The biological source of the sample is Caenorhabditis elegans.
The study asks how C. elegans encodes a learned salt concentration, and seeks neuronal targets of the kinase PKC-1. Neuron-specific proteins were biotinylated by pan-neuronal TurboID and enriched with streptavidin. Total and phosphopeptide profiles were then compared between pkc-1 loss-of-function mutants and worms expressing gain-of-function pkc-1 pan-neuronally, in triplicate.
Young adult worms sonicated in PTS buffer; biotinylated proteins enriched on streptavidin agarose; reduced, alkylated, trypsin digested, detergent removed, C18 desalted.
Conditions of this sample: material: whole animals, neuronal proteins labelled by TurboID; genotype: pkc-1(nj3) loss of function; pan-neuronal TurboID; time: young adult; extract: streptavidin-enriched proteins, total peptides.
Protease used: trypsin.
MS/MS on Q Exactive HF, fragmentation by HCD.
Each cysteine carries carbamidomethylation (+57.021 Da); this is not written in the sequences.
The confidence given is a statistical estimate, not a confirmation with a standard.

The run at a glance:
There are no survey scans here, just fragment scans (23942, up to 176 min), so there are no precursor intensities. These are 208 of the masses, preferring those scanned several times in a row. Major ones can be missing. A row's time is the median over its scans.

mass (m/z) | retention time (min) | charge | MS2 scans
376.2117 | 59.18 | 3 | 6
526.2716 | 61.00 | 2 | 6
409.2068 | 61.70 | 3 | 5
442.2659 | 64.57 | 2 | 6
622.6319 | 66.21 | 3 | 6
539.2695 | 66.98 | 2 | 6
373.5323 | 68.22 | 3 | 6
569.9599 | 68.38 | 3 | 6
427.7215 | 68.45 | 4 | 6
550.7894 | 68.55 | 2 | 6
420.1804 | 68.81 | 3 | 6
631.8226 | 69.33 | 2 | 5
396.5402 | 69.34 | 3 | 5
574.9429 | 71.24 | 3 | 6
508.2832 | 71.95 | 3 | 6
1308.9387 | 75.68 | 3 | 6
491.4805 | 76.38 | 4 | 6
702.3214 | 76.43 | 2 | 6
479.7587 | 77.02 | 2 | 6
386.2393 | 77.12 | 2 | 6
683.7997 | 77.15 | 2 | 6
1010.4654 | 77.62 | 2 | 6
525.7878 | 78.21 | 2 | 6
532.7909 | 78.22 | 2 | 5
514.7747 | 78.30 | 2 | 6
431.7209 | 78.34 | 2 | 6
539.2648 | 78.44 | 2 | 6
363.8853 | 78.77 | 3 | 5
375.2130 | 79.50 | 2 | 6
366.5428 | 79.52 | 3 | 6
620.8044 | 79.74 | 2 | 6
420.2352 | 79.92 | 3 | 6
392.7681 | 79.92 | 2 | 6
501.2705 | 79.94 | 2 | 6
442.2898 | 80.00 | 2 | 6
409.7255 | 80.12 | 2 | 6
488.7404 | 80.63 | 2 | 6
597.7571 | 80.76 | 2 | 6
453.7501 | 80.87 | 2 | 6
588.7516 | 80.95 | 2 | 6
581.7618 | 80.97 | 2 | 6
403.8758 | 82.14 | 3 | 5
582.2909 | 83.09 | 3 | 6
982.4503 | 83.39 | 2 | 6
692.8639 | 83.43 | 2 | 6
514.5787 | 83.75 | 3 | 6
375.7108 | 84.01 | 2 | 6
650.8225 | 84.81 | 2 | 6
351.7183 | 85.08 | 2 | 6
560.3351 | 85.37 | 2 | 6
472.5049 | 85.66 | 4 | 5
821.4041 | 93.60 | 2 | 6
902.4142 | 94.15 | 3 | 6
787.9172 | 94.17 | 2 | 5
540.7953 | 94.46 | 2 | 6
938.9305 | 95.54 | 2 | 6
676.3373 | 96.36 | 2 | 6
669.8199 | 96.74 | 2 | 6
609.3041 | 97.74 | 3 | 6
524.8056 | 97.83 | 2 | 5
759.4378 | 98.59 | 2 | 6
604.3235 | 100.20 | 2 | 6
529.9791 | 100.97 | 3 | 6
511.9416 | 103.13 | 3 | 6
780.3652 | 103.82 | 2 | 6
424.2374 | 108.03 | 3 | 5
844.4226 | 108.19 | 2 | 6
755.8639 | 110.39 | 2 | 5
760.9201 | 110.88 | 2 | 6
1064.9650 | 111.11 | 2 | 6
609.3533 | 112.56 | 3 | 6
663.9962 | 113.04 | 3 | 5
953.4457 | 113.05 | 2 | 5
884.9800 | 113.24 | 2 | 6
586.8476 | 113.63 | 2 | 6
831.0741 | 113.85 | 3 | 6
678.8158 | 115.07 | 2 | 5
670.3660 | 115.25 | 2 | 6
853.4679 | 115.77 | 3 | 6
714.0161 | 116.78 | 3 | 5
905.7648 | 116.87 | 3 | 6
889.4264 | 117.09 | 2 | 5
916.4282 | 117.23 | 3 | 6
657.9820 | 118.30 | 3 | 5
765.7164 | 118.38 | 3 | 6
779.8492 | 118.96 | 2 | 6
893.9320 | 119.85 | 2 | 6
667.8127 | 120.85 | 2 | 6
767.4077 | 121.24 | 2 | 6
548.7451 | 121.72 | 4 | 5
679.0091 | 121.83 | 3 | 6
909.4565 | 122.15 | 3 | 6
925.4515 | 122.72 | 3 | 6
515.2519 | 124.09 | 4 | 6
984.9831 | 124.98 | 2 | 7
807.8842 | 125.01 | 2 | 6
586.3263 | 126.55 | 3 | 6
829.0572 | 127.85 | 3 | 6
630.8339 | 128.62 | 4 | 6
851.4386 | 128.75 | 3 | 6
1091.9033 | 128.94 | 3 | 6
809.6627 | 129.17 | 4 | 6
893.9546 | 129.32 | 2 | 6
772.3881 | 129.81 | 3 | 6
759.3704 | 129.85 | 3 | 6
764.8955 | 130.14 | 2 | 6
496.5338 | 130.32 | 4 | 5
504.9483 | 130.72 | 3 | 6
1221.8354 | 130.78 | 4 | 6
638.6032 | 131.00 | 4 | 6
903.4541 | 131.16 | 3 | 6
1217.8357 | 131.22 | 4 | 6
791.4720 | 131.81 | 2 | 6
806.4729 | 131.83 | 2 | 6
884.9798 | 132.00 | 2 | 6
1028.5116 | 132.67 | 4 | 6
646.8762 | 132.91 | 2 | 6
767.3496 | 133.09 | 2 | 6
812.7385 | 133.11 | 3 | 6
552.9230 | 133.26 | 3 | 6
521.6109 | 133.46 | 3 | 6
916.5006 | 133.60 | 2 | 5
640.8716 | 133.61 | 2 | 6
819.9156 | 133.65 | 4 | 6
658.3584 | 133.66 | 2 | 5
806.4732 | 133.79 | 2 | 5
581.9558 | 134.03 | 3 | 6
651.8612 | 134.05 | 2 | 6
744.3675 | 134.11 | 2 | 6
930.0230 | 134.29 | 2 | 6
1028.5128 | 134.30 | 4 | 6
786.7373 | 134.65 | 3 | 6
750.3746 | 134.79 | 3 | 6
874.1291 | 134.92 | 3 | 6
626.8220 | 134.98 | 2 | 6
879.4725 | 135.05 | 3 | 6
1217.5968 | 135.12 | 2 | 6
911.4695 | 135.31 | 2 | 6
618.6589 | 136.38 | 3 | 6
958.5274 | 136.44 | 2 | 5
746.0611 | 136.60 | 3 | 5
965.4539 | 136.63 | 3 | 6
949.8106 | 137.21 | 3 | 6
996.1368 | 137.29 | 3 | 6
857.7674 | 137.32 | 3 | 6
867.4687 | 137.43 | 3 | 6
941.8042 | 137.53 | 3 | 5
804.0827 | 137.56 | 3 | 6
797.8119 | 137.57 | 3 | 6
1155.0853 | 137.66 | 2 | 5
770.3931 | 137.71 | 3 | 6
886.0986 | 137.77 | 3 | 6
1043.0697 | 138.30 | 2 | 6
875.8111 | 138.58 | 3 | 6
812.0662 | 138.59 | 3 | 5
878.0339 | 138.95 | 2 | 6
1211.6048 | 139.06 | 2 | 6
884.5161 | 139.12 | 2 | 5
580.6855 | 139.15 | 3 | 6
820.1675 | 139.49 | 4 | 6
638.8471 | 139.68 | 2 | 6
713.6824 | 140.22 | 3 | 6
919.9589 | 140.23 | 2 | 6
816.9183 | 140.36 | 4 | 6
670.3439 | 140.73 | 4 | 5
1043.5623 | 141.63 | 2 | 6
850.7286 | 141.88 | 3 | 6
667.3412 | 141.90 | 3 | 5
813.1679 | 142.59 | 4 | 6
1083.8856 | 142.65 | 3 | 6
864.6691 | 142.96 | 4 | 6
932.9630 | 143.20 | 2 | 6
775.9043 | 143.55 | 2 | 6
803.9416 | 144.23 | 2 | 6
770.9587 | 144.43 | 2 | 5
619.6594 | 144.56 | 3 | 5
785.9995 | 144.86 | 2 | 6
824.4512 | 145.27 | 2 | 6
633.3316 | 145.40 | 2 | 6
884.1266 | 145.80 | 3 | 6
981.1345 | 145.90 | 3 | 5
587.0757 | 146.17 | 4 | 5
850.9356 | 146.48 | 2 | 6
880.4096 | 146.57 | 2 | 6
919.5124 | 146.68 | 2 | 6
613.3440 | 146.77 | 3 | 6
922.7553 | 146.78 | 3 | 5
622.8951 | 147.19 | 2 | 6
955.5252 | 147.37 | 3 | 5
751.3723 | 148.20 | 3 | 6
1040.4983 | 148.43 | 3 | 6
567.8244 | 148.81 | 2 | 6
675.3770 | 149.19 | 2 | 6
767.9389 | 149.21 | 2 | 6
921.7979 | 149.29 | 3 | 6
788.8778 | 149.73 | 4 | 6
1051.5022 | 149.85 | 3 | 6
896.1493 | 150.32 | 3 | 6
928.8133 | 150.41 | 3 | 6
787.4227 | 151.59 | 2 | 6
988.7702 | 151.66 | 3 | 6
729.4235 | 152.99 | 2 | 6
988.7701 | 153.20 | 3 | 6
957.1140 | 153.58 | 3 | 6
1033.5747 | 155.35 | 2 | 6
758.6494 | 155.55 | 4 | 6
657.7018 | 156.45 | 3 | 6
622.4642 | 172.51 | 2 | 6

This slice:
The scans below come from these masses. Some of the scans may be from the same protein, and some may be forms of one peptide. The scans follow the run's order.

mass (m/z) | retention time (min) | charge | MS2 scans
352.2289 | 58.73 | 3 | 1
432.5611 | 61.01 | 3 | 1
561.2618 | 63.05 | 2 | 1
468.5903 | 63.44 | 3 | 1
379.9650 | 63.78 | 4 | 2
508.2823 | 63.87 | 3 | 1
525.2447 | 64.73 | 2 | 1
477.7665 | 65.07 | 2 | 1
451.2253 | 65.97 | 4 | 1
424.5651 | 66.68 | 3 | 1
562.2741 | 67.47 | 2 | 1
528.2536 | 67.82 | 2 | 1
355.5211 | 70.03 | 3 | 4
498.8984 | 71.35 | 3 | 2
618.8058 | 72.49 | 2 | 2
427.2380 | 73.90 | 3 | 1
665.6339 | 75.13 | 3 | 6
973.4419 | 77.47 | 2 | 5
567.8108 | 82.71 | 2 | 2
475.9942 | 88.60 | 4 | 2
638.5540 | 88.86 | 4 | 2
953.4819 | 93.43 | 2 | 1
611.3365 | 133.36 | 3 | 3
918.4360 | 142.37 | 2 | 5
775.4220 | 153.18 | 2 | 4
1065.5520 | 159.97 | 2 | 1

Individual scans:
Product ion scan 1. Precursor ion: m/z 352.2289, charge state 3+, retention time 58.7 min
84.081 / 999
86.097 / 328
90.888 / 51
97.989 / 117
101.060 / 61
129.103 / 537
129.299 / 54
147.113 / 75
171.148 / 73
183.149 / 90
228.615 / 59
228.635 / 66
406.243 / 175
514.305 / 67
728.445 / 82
Assignments: 84.081: Imm-K-NH3; 86.097: Imm-L/I; 129.103: y1-H2O; 147.113: y1; 514.305: y4; 728.445: y6
ID: KVVTLNRPK - 0.90

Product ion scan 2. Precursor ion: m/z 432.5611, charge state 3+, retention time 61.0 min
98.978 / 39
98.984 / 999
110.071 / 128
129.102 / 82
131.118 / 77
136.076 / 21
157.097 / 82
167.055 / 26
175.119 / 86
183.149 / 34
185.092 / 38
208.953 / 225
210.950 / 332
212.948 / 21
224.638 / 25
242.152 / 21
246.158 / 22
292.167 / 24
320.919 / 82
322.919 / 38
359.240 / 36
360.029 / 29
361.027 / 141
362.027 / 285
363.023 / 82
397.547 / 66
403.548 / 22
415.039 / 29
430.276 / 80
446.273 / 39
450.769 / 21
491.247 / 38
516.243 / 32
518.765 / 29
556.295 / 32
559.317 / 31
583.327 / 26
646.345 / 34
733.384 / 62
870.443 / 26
Assignments: 110.071: Imm-H; 157.097: a2; 175.119: y1; 185.092: b2; 359.240: y3; 403.548: y11+++; 430.276: y4; 556.295: y10++; 559.317: y5; 646.345: y6; 733.384: y7; 870.443: y8
ID: SPIQHSSEAAIR - 0.99

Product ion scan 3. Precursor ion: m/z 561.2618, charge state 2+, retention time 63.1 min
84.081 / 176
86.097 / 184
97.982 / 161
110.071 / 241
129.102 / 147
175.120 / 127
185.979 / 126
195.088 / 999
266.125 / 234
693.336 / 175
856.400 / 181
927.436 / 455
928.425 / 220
Assignments: 86.097: Imm-L/I; 110.071: Imm-H; 175.120: y1; 195.088: b2; 266.125: b3; 693.336: y6; 856.400: y7; 927.436: y8
ID: GHAYSITGCR - 0.90

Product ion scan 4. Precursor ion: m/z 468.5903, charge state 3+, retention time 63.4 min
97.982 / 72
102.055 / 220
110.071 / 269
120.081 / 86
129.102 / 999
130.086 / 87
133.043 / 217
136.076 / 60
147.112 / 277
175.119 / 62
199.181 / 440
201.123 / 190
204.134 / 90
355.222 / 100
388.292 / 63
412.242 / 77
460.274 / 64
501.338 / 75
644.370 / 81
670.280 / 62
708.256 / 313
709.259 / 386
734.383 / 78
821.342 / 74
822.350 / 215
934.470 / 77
Assignments: 102.055: Imm-E; 129.102: y1-H2O; 130.086: y1-NH3; 133.043: Imm-C(cam); 147.112: y1; 388.292: y3; 734.383: y6; 934.470: y8
ID: KLVEAECADLKK - 0.90

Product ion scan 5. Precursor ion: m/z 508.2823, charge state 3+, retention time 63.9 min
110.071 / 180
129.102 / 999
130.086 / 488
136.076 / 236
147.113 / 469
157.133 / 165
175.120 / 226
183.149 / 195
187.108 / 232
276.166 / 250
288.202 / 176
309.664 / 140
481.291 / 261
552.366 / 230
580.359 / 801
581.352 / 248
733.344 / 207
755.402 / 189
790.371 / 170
Assignments: none made
ID: not identified

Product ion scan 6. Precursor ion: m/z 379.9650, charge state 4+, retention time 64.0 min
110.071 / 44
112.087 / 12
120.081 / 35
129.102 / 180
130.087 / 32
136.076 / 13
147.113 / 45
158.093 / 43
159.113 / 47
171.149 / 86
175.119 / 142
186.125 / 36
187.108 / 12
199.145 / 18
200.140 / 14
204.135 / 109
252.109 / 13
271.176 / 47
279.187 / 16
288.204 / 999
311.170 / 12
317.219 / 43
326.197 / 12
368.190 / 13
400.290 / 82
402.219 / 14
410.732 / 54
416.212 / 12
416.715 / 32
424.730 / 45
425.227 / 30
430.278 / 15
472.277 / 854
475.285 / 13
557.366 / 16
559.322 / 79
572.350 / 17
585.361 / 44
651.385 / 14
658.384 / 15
Assignments: 110.071: Imm-H; 120.081: Imm-F; 129.102: y1-H2O; 130.087: y1-NH3; 147.113: y1; 159.113: y3++; 186.125: y2-H2O; 187.108: y2-NH3; 200.140: b2; 204.135: y2; 311.170: b5++; 317.219: y3; 326.197: y7-H2O++; 368.190: b6++; 416.212: b7-NH3++; 424.730: b7++; 475.285: y5; 572.350: y6; 651.385: y7-H2O
ID: AKFHHNIPPSALGK - 0.99

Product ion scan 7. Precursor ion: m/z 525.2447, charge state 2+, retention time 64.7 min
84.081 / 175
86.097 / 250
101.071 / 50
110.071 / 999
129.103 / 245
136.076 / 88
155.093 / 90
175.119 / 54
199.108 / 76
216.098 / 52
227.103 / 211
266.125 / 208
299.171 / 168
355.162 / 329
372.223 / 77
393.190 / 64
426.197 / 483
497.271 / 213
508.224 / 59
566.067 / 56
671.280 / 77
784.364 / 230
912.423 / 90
Assignments: 86.097: Imm-L/I; 101.071: Imm-Q; 110.071: Imm-H; 136.076: Imm-Y; 175.119: y1; 266.125: b2; 393.190: y3; 508.224: y4; 671.280: y5; 784.364: y6; 912.423: y7
ID: HQIYDSMR - 0.99

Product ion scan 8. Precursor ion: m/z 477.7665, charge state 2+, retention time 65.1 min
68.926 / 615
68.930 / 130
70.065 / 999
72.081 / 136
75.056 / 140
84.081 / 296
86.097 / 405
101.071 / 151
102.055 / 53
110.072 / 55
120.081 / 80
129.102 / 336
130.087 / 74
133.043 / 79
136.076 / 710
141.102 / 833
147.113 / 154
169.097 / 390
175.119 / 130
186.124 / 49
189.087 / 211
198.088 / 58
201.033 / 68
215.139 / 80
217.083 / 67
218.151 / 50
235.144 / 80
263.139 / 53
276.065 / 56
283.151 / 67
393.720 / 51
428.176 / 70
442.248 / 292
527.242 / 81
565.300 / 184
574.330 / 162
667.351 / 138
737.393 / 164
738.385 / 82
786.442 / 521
Assignments: none made
ID: not identified

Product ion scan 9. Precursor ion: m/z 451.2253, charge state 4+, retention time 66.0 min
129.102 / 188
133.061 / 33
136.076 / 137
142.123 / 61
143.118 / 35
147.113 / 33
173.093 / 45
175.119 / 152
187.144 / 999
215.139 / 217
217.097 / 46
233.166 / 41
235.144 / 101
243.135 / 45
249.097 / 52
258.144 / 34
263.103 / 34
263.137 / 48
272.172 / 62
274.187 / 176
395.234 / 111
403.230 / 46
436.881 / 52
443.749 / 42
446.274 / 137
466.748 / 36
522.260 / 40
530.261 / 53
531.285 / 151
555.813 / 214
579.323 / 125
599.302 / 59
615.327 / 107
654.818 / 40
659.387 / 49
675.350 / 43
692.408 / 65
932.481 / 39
Assignments: 175.119: y1; 187.144: a2; 215.139: b2; 263.103: internal FD; 274.187: y2; 403.230: y3; 466.748: y8++; 522.260: y9-NH3++; 531.285: y4; 599.302: y10++; 654.818: y11-NH3++; 659.387: y5; 932.481: y8
ID: TIFDQHQGTDKQEVR - 0.99

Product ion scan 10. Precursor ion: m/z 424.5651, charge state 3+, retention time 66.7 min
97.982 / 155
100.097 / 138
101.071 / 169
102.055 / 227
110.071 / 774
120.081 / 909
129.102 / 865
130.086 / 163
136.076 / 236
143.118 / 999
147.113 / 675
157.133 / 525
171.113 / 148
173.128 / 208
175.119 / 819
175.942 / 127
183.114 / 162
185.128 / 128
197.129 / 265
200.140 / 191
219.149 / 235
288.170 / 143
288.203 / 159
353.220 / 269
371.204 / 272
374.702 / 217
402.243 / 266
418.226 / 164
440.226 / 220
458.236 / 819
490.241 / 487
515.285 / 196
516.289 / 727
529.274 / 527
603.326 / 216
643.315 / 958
Assignments: 120.081: b2-NH3++; 175.119: y1; 288.203: y2; 371.204: b3; 402.243: y3; 440.226: b4-H2O; 458.236: b4; 516.289: y4; 529.274: b5; 643.315: b6
ID: RVDSANLNNIR - 0.99

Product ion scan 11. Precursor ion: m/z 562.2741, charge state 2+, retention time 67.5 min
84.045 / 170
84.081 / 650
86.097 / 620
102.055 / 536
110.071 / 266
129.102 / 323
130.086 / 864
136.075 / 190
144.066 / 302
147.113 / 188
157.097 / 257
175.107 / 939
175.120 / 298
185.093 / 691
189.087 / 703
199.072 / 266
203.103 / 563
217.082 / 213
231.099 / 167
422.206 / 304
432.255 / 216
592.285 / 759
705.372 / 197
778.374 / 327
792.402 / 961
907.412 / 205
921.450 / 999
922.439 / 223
Assignments: 84.045: Imm-E-H2O; 86.097: Imm-L/I; 102.055: Imm-E; 175.107: a2; 175.120: y1; 185.093: b2-H2O; 189.087: internal ES-CO; 199.072: internal ES-H2O; 203.103: b2; 217.082: internal ES; 231.099: internal TE; 432.255: y4; 592.285: y5; 705.372: y6; 792.402: y7; 921.450: y8
ID: TTESLCSVAR - 0.99

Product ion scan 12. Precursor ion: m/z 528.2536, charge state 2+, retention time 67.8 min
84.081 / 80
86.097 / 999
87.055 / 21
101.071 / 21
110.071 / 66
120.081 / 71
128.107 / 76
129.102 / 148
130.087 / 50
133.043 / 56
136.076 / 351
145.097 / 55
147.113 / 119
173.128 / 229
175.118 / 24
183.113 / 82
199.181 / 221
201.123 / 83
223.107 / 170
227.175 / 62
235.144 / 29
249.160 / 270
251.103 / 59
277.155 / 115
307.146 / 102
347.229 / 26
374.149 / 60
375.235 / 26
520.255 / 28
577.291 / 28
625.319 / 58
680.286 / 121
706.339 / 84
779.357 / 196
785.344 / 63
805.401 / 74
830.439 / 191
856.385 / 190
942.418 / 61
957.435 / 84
Assignments: 84.081: Imm-K-NH3; 86.097: Imm-L/I; 87.055: Imm-N; 129.102: y1-H2O; 130.087: y1-NH3; 133.043: Imm-C(cam); 136.076: Imm-Y; 147.113: y1; 249.160: a2; 277.155: b2; 307.146: y2; 374.149: internal VCN; 520.255: y4; 680.286: y5; 779.357: y6; 942.418: y7
ID: IYVCNVCK - 0.95

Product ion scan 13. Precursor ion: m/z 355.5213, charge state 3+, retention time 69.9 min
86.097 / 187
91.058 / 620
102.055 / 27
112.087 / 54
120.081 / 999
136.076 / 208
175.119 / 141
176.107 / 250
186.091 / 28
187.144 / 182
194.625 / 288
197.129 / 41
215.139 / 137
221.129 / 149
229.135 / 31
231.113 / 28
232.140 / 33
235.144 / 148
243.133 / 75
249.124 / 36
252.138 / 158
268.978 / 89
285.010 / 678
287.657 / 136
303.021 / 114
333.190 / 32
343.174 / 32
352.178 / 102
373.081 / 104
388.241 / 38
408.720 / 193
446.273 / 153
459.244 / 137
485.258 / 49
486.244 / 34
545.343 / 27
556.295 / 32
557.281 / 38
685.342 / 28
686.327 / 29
Assignments: none made
ID: unassigned

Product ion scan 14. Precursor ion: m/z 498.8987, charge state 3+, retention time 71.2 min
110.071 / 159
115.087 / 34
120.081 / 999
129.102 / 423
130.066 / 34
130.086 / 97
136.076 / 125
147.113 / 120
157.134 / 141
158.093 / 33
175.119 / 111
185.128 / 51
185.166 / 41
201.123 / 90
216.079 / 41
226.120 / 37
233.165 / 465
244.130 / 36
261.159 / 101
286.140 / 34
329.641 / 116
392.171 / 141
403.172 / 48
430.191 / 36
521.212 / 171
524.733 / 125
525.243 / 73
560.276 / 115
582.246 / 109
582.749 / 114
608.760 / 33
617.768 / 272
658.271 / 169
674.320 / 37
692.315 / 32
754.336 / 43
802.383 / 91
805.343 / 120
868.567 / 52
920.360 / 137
Assignments: 110.071: Imm-H; 120.081: Imm-F; 157.134: internal LA-CO; 158.093: y1-NH3; 175.119: y1; 185.128: internal LA; 233.165: a2; 244.130: internal DK; 261.159: b2; 329.641: y5++; 392.171: y3; 403.172: y6++; 430.191: internal ADKD; 521.212: y4; 524.733: y8++; 582.246: y9++; 582.749: y9++ M+1; 608.760: y10-H2O++; 617.768: y10++; 658.271: y5; 805.343: y6; 920.360: y7
ID: FLADKDFHEGCR - 0.99

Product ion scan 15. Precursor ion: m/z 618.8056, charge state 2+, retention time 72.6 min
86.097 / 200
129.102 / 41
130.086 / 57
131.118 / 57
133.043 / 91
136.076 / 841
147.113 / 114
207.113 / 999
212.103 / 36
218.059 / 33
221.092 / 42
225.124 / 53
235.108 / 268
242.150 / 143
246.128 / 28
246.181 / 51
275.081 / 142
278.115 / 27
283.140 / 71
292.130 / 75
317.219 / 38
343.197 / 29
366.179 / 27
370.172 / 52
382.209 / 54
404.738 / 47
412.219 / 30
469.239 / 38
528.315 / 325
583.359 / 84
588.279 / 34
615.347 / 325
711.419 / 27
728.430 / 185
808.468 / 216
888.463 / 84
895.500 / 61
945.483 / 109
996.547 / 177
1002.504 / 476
Assignments: 86.097: Imm-L/I; 129.102: y1-H2O; 130.086: y1-NH3; 133.043: Imm-C(cam); 136.076: Imm-Y; 147.113: y1; 207.113: a2; 212.103: internal PN; 218.059: internal GC; 221.092: internal YG; 235.108: b2; 246.181: y2; 275.081: internal GGC; 278.115: internal YGG; 283.140: internal PNA; 292.130: b3; 317.219: y3; 370.172: internal SPNA; 382.209: internal PNAV; 412.219: internal LSPN; 528.315: y5; 615.347: y6; 728.430: y7; 888.463: y8; 945.483: y9; 1002.504: y10
ID: AYGGCLSPNAVK - 0.99
Probably mixed in: IQTSPGAPPTLR [z=2] - 242.150: b2; 343.197: b3; 583.359: y5; 711.419: y7; 808.468: y8; 895.500: y9; 996.547: y10

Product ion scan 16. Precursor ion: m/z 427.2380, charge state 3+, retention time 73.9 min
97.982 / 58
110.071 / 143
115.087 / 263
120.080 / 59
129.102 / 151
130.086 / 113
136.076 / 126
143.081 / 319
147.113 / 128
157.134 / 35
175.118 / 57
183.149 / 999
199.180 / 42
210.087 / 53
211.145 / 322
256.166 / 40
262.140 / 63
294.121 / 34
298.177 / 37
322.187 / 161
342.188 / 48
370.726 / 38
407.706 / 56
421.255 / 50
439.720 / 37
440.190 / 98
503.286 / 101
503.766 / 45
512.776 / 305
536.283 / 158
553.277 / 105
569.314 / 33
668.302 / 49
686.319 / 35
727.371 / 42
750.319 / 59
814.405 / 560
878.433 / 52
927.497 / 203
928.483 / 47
Assignments: 110.071: Imm-H; 115.087: a2; 129.102: y1-H2O; 130.086: y1-NH3; 143.081: b2; 147.113: y1; 183.149: internal LP-CO; 211.145: internal LP; 256.166: b3; 262.140: y2; 298.177: internal PIS; 342.188: y9+++; 407.706: y7++; 440.190: internal SSHQ; 503.286: y4; 503.766: y9-H2O++; 512.776: y9++; 569.314: y10++; 727.371: y6; 814.405: y7; 927.497: y8
ID: AALPISSHQLDK - 0.99

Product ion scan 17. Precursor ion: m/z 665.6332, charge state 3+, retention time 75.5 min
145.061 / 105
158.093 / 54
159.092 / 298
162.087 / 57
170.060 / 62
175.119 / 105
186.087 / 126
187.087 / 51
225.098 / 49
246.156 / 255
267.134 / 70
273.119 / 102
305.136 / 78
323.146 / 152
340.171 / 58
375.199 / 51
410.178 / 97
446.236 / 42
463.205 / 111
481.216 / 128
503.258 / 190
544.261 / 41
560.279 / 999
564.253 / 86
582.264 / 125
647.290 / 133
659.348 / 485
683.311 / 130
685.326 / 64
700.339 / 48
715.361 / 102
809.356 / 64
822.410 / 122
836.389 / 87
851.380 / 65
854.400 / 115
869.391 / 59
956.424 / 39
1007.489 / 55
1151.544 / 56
Assignments: none made
ID: unidentified

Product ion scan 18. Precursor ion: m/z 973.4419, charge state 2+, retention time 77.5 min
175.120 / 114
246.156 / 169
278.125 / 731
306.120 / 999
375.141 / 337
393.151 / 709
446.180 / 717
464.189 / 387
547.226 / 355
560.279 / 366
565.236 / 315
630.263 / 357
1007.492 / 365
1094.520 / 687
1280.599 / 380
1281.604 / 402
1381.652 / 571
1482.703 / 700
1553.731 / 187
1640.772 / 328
Assignments: none made
ID: not identified

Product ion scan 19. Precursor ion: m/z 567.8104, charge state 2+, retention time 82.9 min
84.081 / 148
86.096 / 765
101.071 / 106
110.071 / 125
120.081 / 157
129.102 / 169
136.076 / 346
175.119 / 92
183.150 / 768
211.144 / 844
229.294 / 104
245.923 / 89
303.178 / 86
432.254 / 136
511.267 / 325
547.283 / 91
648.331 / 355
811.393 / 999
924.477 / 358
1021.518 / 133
Assignments: 86.096: Imm-L/I; 136.076: Imm-Y; 175.119: y1; 183.150: a2; 211.144: b2; 432.254: y4; 511.267: y9++; 547.283: y5; 648.331: y6; 811.393: y7; 924.477: y8; 1021.518: y9
ID: LPIYTDSVAR - 0.99

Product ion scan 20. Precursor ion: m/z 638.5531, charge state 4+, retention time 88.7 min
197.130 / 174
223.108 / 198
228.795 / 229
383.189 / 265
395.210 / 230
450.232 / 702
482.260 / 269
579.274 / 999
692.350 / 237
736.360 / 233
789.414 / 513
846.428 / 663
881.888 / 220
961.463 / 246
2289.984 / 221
Assignments: 197.130: internal PV; 383.189: b4-NH3; 395.210: y7++; 450.232: y4; 579.274: y5; 692.350: y6; 789.414: y7; 846.428: y8; 881.888: b16++; 961.463: y9
ID: KSPSHLDYPVSESYDGPLESTSR - 0.90

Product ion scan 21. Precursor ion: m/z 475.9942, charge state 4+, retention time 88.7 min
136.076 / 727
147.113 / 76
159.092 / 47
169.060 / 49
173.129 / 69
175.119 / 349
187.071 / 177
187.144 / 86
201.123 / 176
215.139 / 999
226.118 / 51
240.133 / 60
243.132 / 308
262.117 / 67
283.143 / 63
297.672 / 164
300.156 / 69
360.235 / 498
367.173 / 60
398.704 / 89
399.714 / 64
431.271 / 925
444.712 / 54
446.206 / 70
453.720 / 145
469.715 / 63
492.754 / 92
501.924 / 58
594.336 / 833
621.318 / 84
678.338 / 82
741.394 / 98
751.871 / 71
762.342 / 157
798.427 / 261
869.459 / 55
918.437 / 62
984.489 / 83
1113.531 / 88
Assignments: 136.076: Imm-Y; 169.060: internal EG-H2O; 175.119: y1; 187.071: internal EG; 215.139: a2; 243.132: b2; 262.117: internal FN; 297.672: y5++; 300.156: b3; 360.235: y3; 399.714: y7++; 431.271: y4; 492.754: y9++; 594.336: y5; 621.318: y11++; 678.338: y12++; 741.394: y6; 751.871: y13++; 798.427: y7; 869.459: y8; 984.489: y9; 1113.531: y10
ID: LEGVFNKEDAGFYAGKR - 0.99

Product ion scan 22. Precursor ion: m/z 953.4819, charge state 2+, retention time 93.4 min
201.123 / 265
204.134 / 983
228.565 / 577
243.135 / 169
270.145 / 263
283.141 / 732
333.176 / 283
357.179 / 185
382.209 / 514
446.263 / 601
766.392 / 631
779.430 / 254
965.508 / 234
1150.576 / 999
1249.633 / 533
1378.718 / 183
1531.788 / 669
Assignments: none made
ID: none found

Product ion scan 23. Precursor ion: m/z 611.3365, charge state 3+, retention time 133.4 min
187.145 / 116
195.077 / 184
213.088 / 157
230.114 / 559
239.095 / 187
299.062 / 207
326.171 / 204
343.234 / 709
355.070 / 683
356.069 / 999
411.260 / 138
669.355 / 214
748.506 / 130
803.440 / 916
Assignments: 213.088: b2-NH3; 230.114: b2; 326.171: internal PDL; 343.234: y3; 803.440: y8
ID: TQPDLIFTIGGAQFPVK - 0.60

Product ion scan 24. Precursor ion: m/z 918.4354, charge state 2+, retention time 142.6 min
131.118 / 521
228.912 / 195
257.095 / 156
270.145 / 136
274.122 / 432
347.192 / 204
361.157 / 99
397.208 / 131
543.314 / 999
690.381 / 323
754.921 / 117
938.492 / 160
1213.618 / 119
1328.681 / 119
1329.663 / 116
Assignments: 274.122: b2; 347.192: y3; 361.157: b3; 397.208: internal PVAE; 543.314: y5; 690.381: y6; 938.492: y8; 1213.618: y10
ID: LCSFDFQTFFPVAEK - 0.99

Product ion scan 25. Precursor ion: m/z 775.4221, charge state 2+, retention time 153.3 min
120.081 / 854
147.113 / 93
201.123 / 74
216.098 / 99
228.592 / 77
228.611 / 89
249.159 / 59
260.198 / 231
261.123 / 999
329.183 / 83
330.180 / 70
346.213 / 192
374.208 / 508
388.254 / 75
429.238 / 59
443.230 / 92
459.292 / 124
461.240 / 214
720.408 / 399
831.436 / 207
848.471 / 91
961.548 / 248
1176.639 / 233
Assignments: 120.081: Imm-F; 147.113: y1; 201.123: internal LS; 216.098: internal SQ; 260.198: y2; 261.123: b2; 329.183: internal LSQ; 346.213: a3; 374.208: b3; 388.254: y3; 443.230: b4-H2O; 459.292: y4; 461.240: b4; 720.408: y7; 831.436: y8-NH3; 848.471: y8; 961.548: y9; 1176.639: y11
ID: [+42.0106]-AFLSQLQGGFAQLK - 0.99

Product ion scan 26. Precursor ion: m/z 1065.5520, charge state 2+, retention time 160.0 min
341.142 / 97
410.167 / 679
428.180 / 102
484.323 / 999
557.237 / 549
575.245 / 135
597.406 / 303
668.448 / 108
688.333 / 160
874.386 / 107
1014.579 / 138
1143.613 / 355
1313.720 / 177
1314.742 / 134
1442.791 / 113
Assignments: 341.142: b3; 410.167: b4-H2O; 428.180: b4; 484.323: y4; 557.237: b5-H2O; 575.245: b5; 597.406: y5; 668.448: y6; 688.333: b6; 874.386: b8; 1014.579: y9; 1143.613: y10; 1313.720: y12; 1442.791: y13
ID: [-17.0265]-QTQSFLEGIESQMALPVLR - 0.99

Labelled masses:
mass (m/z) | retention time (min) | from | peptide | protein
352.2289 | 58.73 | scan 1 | KVVTLNRPK | hach-1
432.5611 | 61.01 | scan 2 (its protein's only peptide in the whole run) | SPIQHSSEAAIR | math-33 (rests on one peptide)
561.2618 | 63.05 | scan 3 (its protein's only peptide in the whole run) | GHAYSITGCR | clp-1 (rests on one peptide)
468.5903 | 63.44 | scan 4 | KLVEAECADLKK | myo-2
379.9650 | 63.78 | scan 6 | AKFHHNIPPSALGK | rpl-35A
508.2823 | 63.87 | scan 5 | unknown | -
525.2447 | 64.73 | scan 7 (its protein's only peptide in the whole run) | HQIYDSMR | acox-1.5 (rests on one peptide)
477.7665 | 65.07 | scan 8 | unknown | -
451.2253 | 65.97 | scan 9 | TIFDQHQGTDKQEVR | C28H8.3
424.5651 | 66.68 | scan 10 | RVDSANLNNIR | Acetyl-CoA hydrolase (Q09657)
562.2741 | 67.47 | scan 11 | TTESLCSVAR | lin-24
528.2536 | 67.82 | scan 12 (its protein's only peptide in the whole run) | IYVCNVCK | zfh-2 (rests on one peptide)
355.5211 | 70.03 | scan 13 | unknown | -
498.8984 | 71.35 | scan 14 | FLADKDFHEGCR | hach-1
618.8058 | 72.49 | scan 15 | AYGGCLSPNAVK | rpl-34
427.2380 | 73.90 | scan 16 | AALPISSHQLDK | cah-6
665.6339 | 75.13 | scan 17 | unknown | -
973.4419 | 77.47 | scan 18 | unknown | -
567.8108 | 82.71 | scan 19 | LPIYTDSVAR | myo-2 (or a close relative)
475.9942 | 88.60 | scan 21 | LEGVFNKEDAGFYAGKR | rpl-35A
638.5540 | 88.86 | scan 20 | KSPSHLDYPVSESYDGPLESTSR | 63 kDa sperm flagellar membrane protein (G5EBP5)
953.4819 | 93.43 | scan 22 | unknown | -
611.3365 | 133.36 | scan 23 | TQPDLIFTIGGAQFPVK (uncertain) | asp-1, if the peptide is right
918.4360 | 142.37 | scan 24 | LCSFDFQTFFPVAEK | cah-6
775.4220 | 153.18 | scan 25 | [+42.0106]-AFLSQLQGGFAQLK | cah-6
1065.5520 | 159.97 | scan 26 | [-17.0265]-QTQSFLEGIESQMALPVLR | eif-3.L

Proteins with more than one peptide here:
- Scans 1 and 14: 2 peptides of 3-hydroxyisobutyryl-CoA hydrolase, mitochondrial (hach-1, Q19278). These scans cover residues 45-53 and 335-346 of its 386 residues.
- Scans 4 and 19: 2 peptides of Myosin-2 (myo-2, P12845). These scans cover residues 127-136 and 957-968 of its 1947 residues. 1 of the peptides could also come from a close relative.
- Scans 6 and 21: 2 peptides of Large ribosomal subunit protein eL33 (rpl-35A, P49180). These scans cover residues 43-59 and 100-113 of its 124 residues.
- Scans 16, 24 and 25: 3 peptides of Carbonic anhydrase (cah-6, O02637). These scans cover residues 2-15, 217-231 and 258-269 of its 319 residues.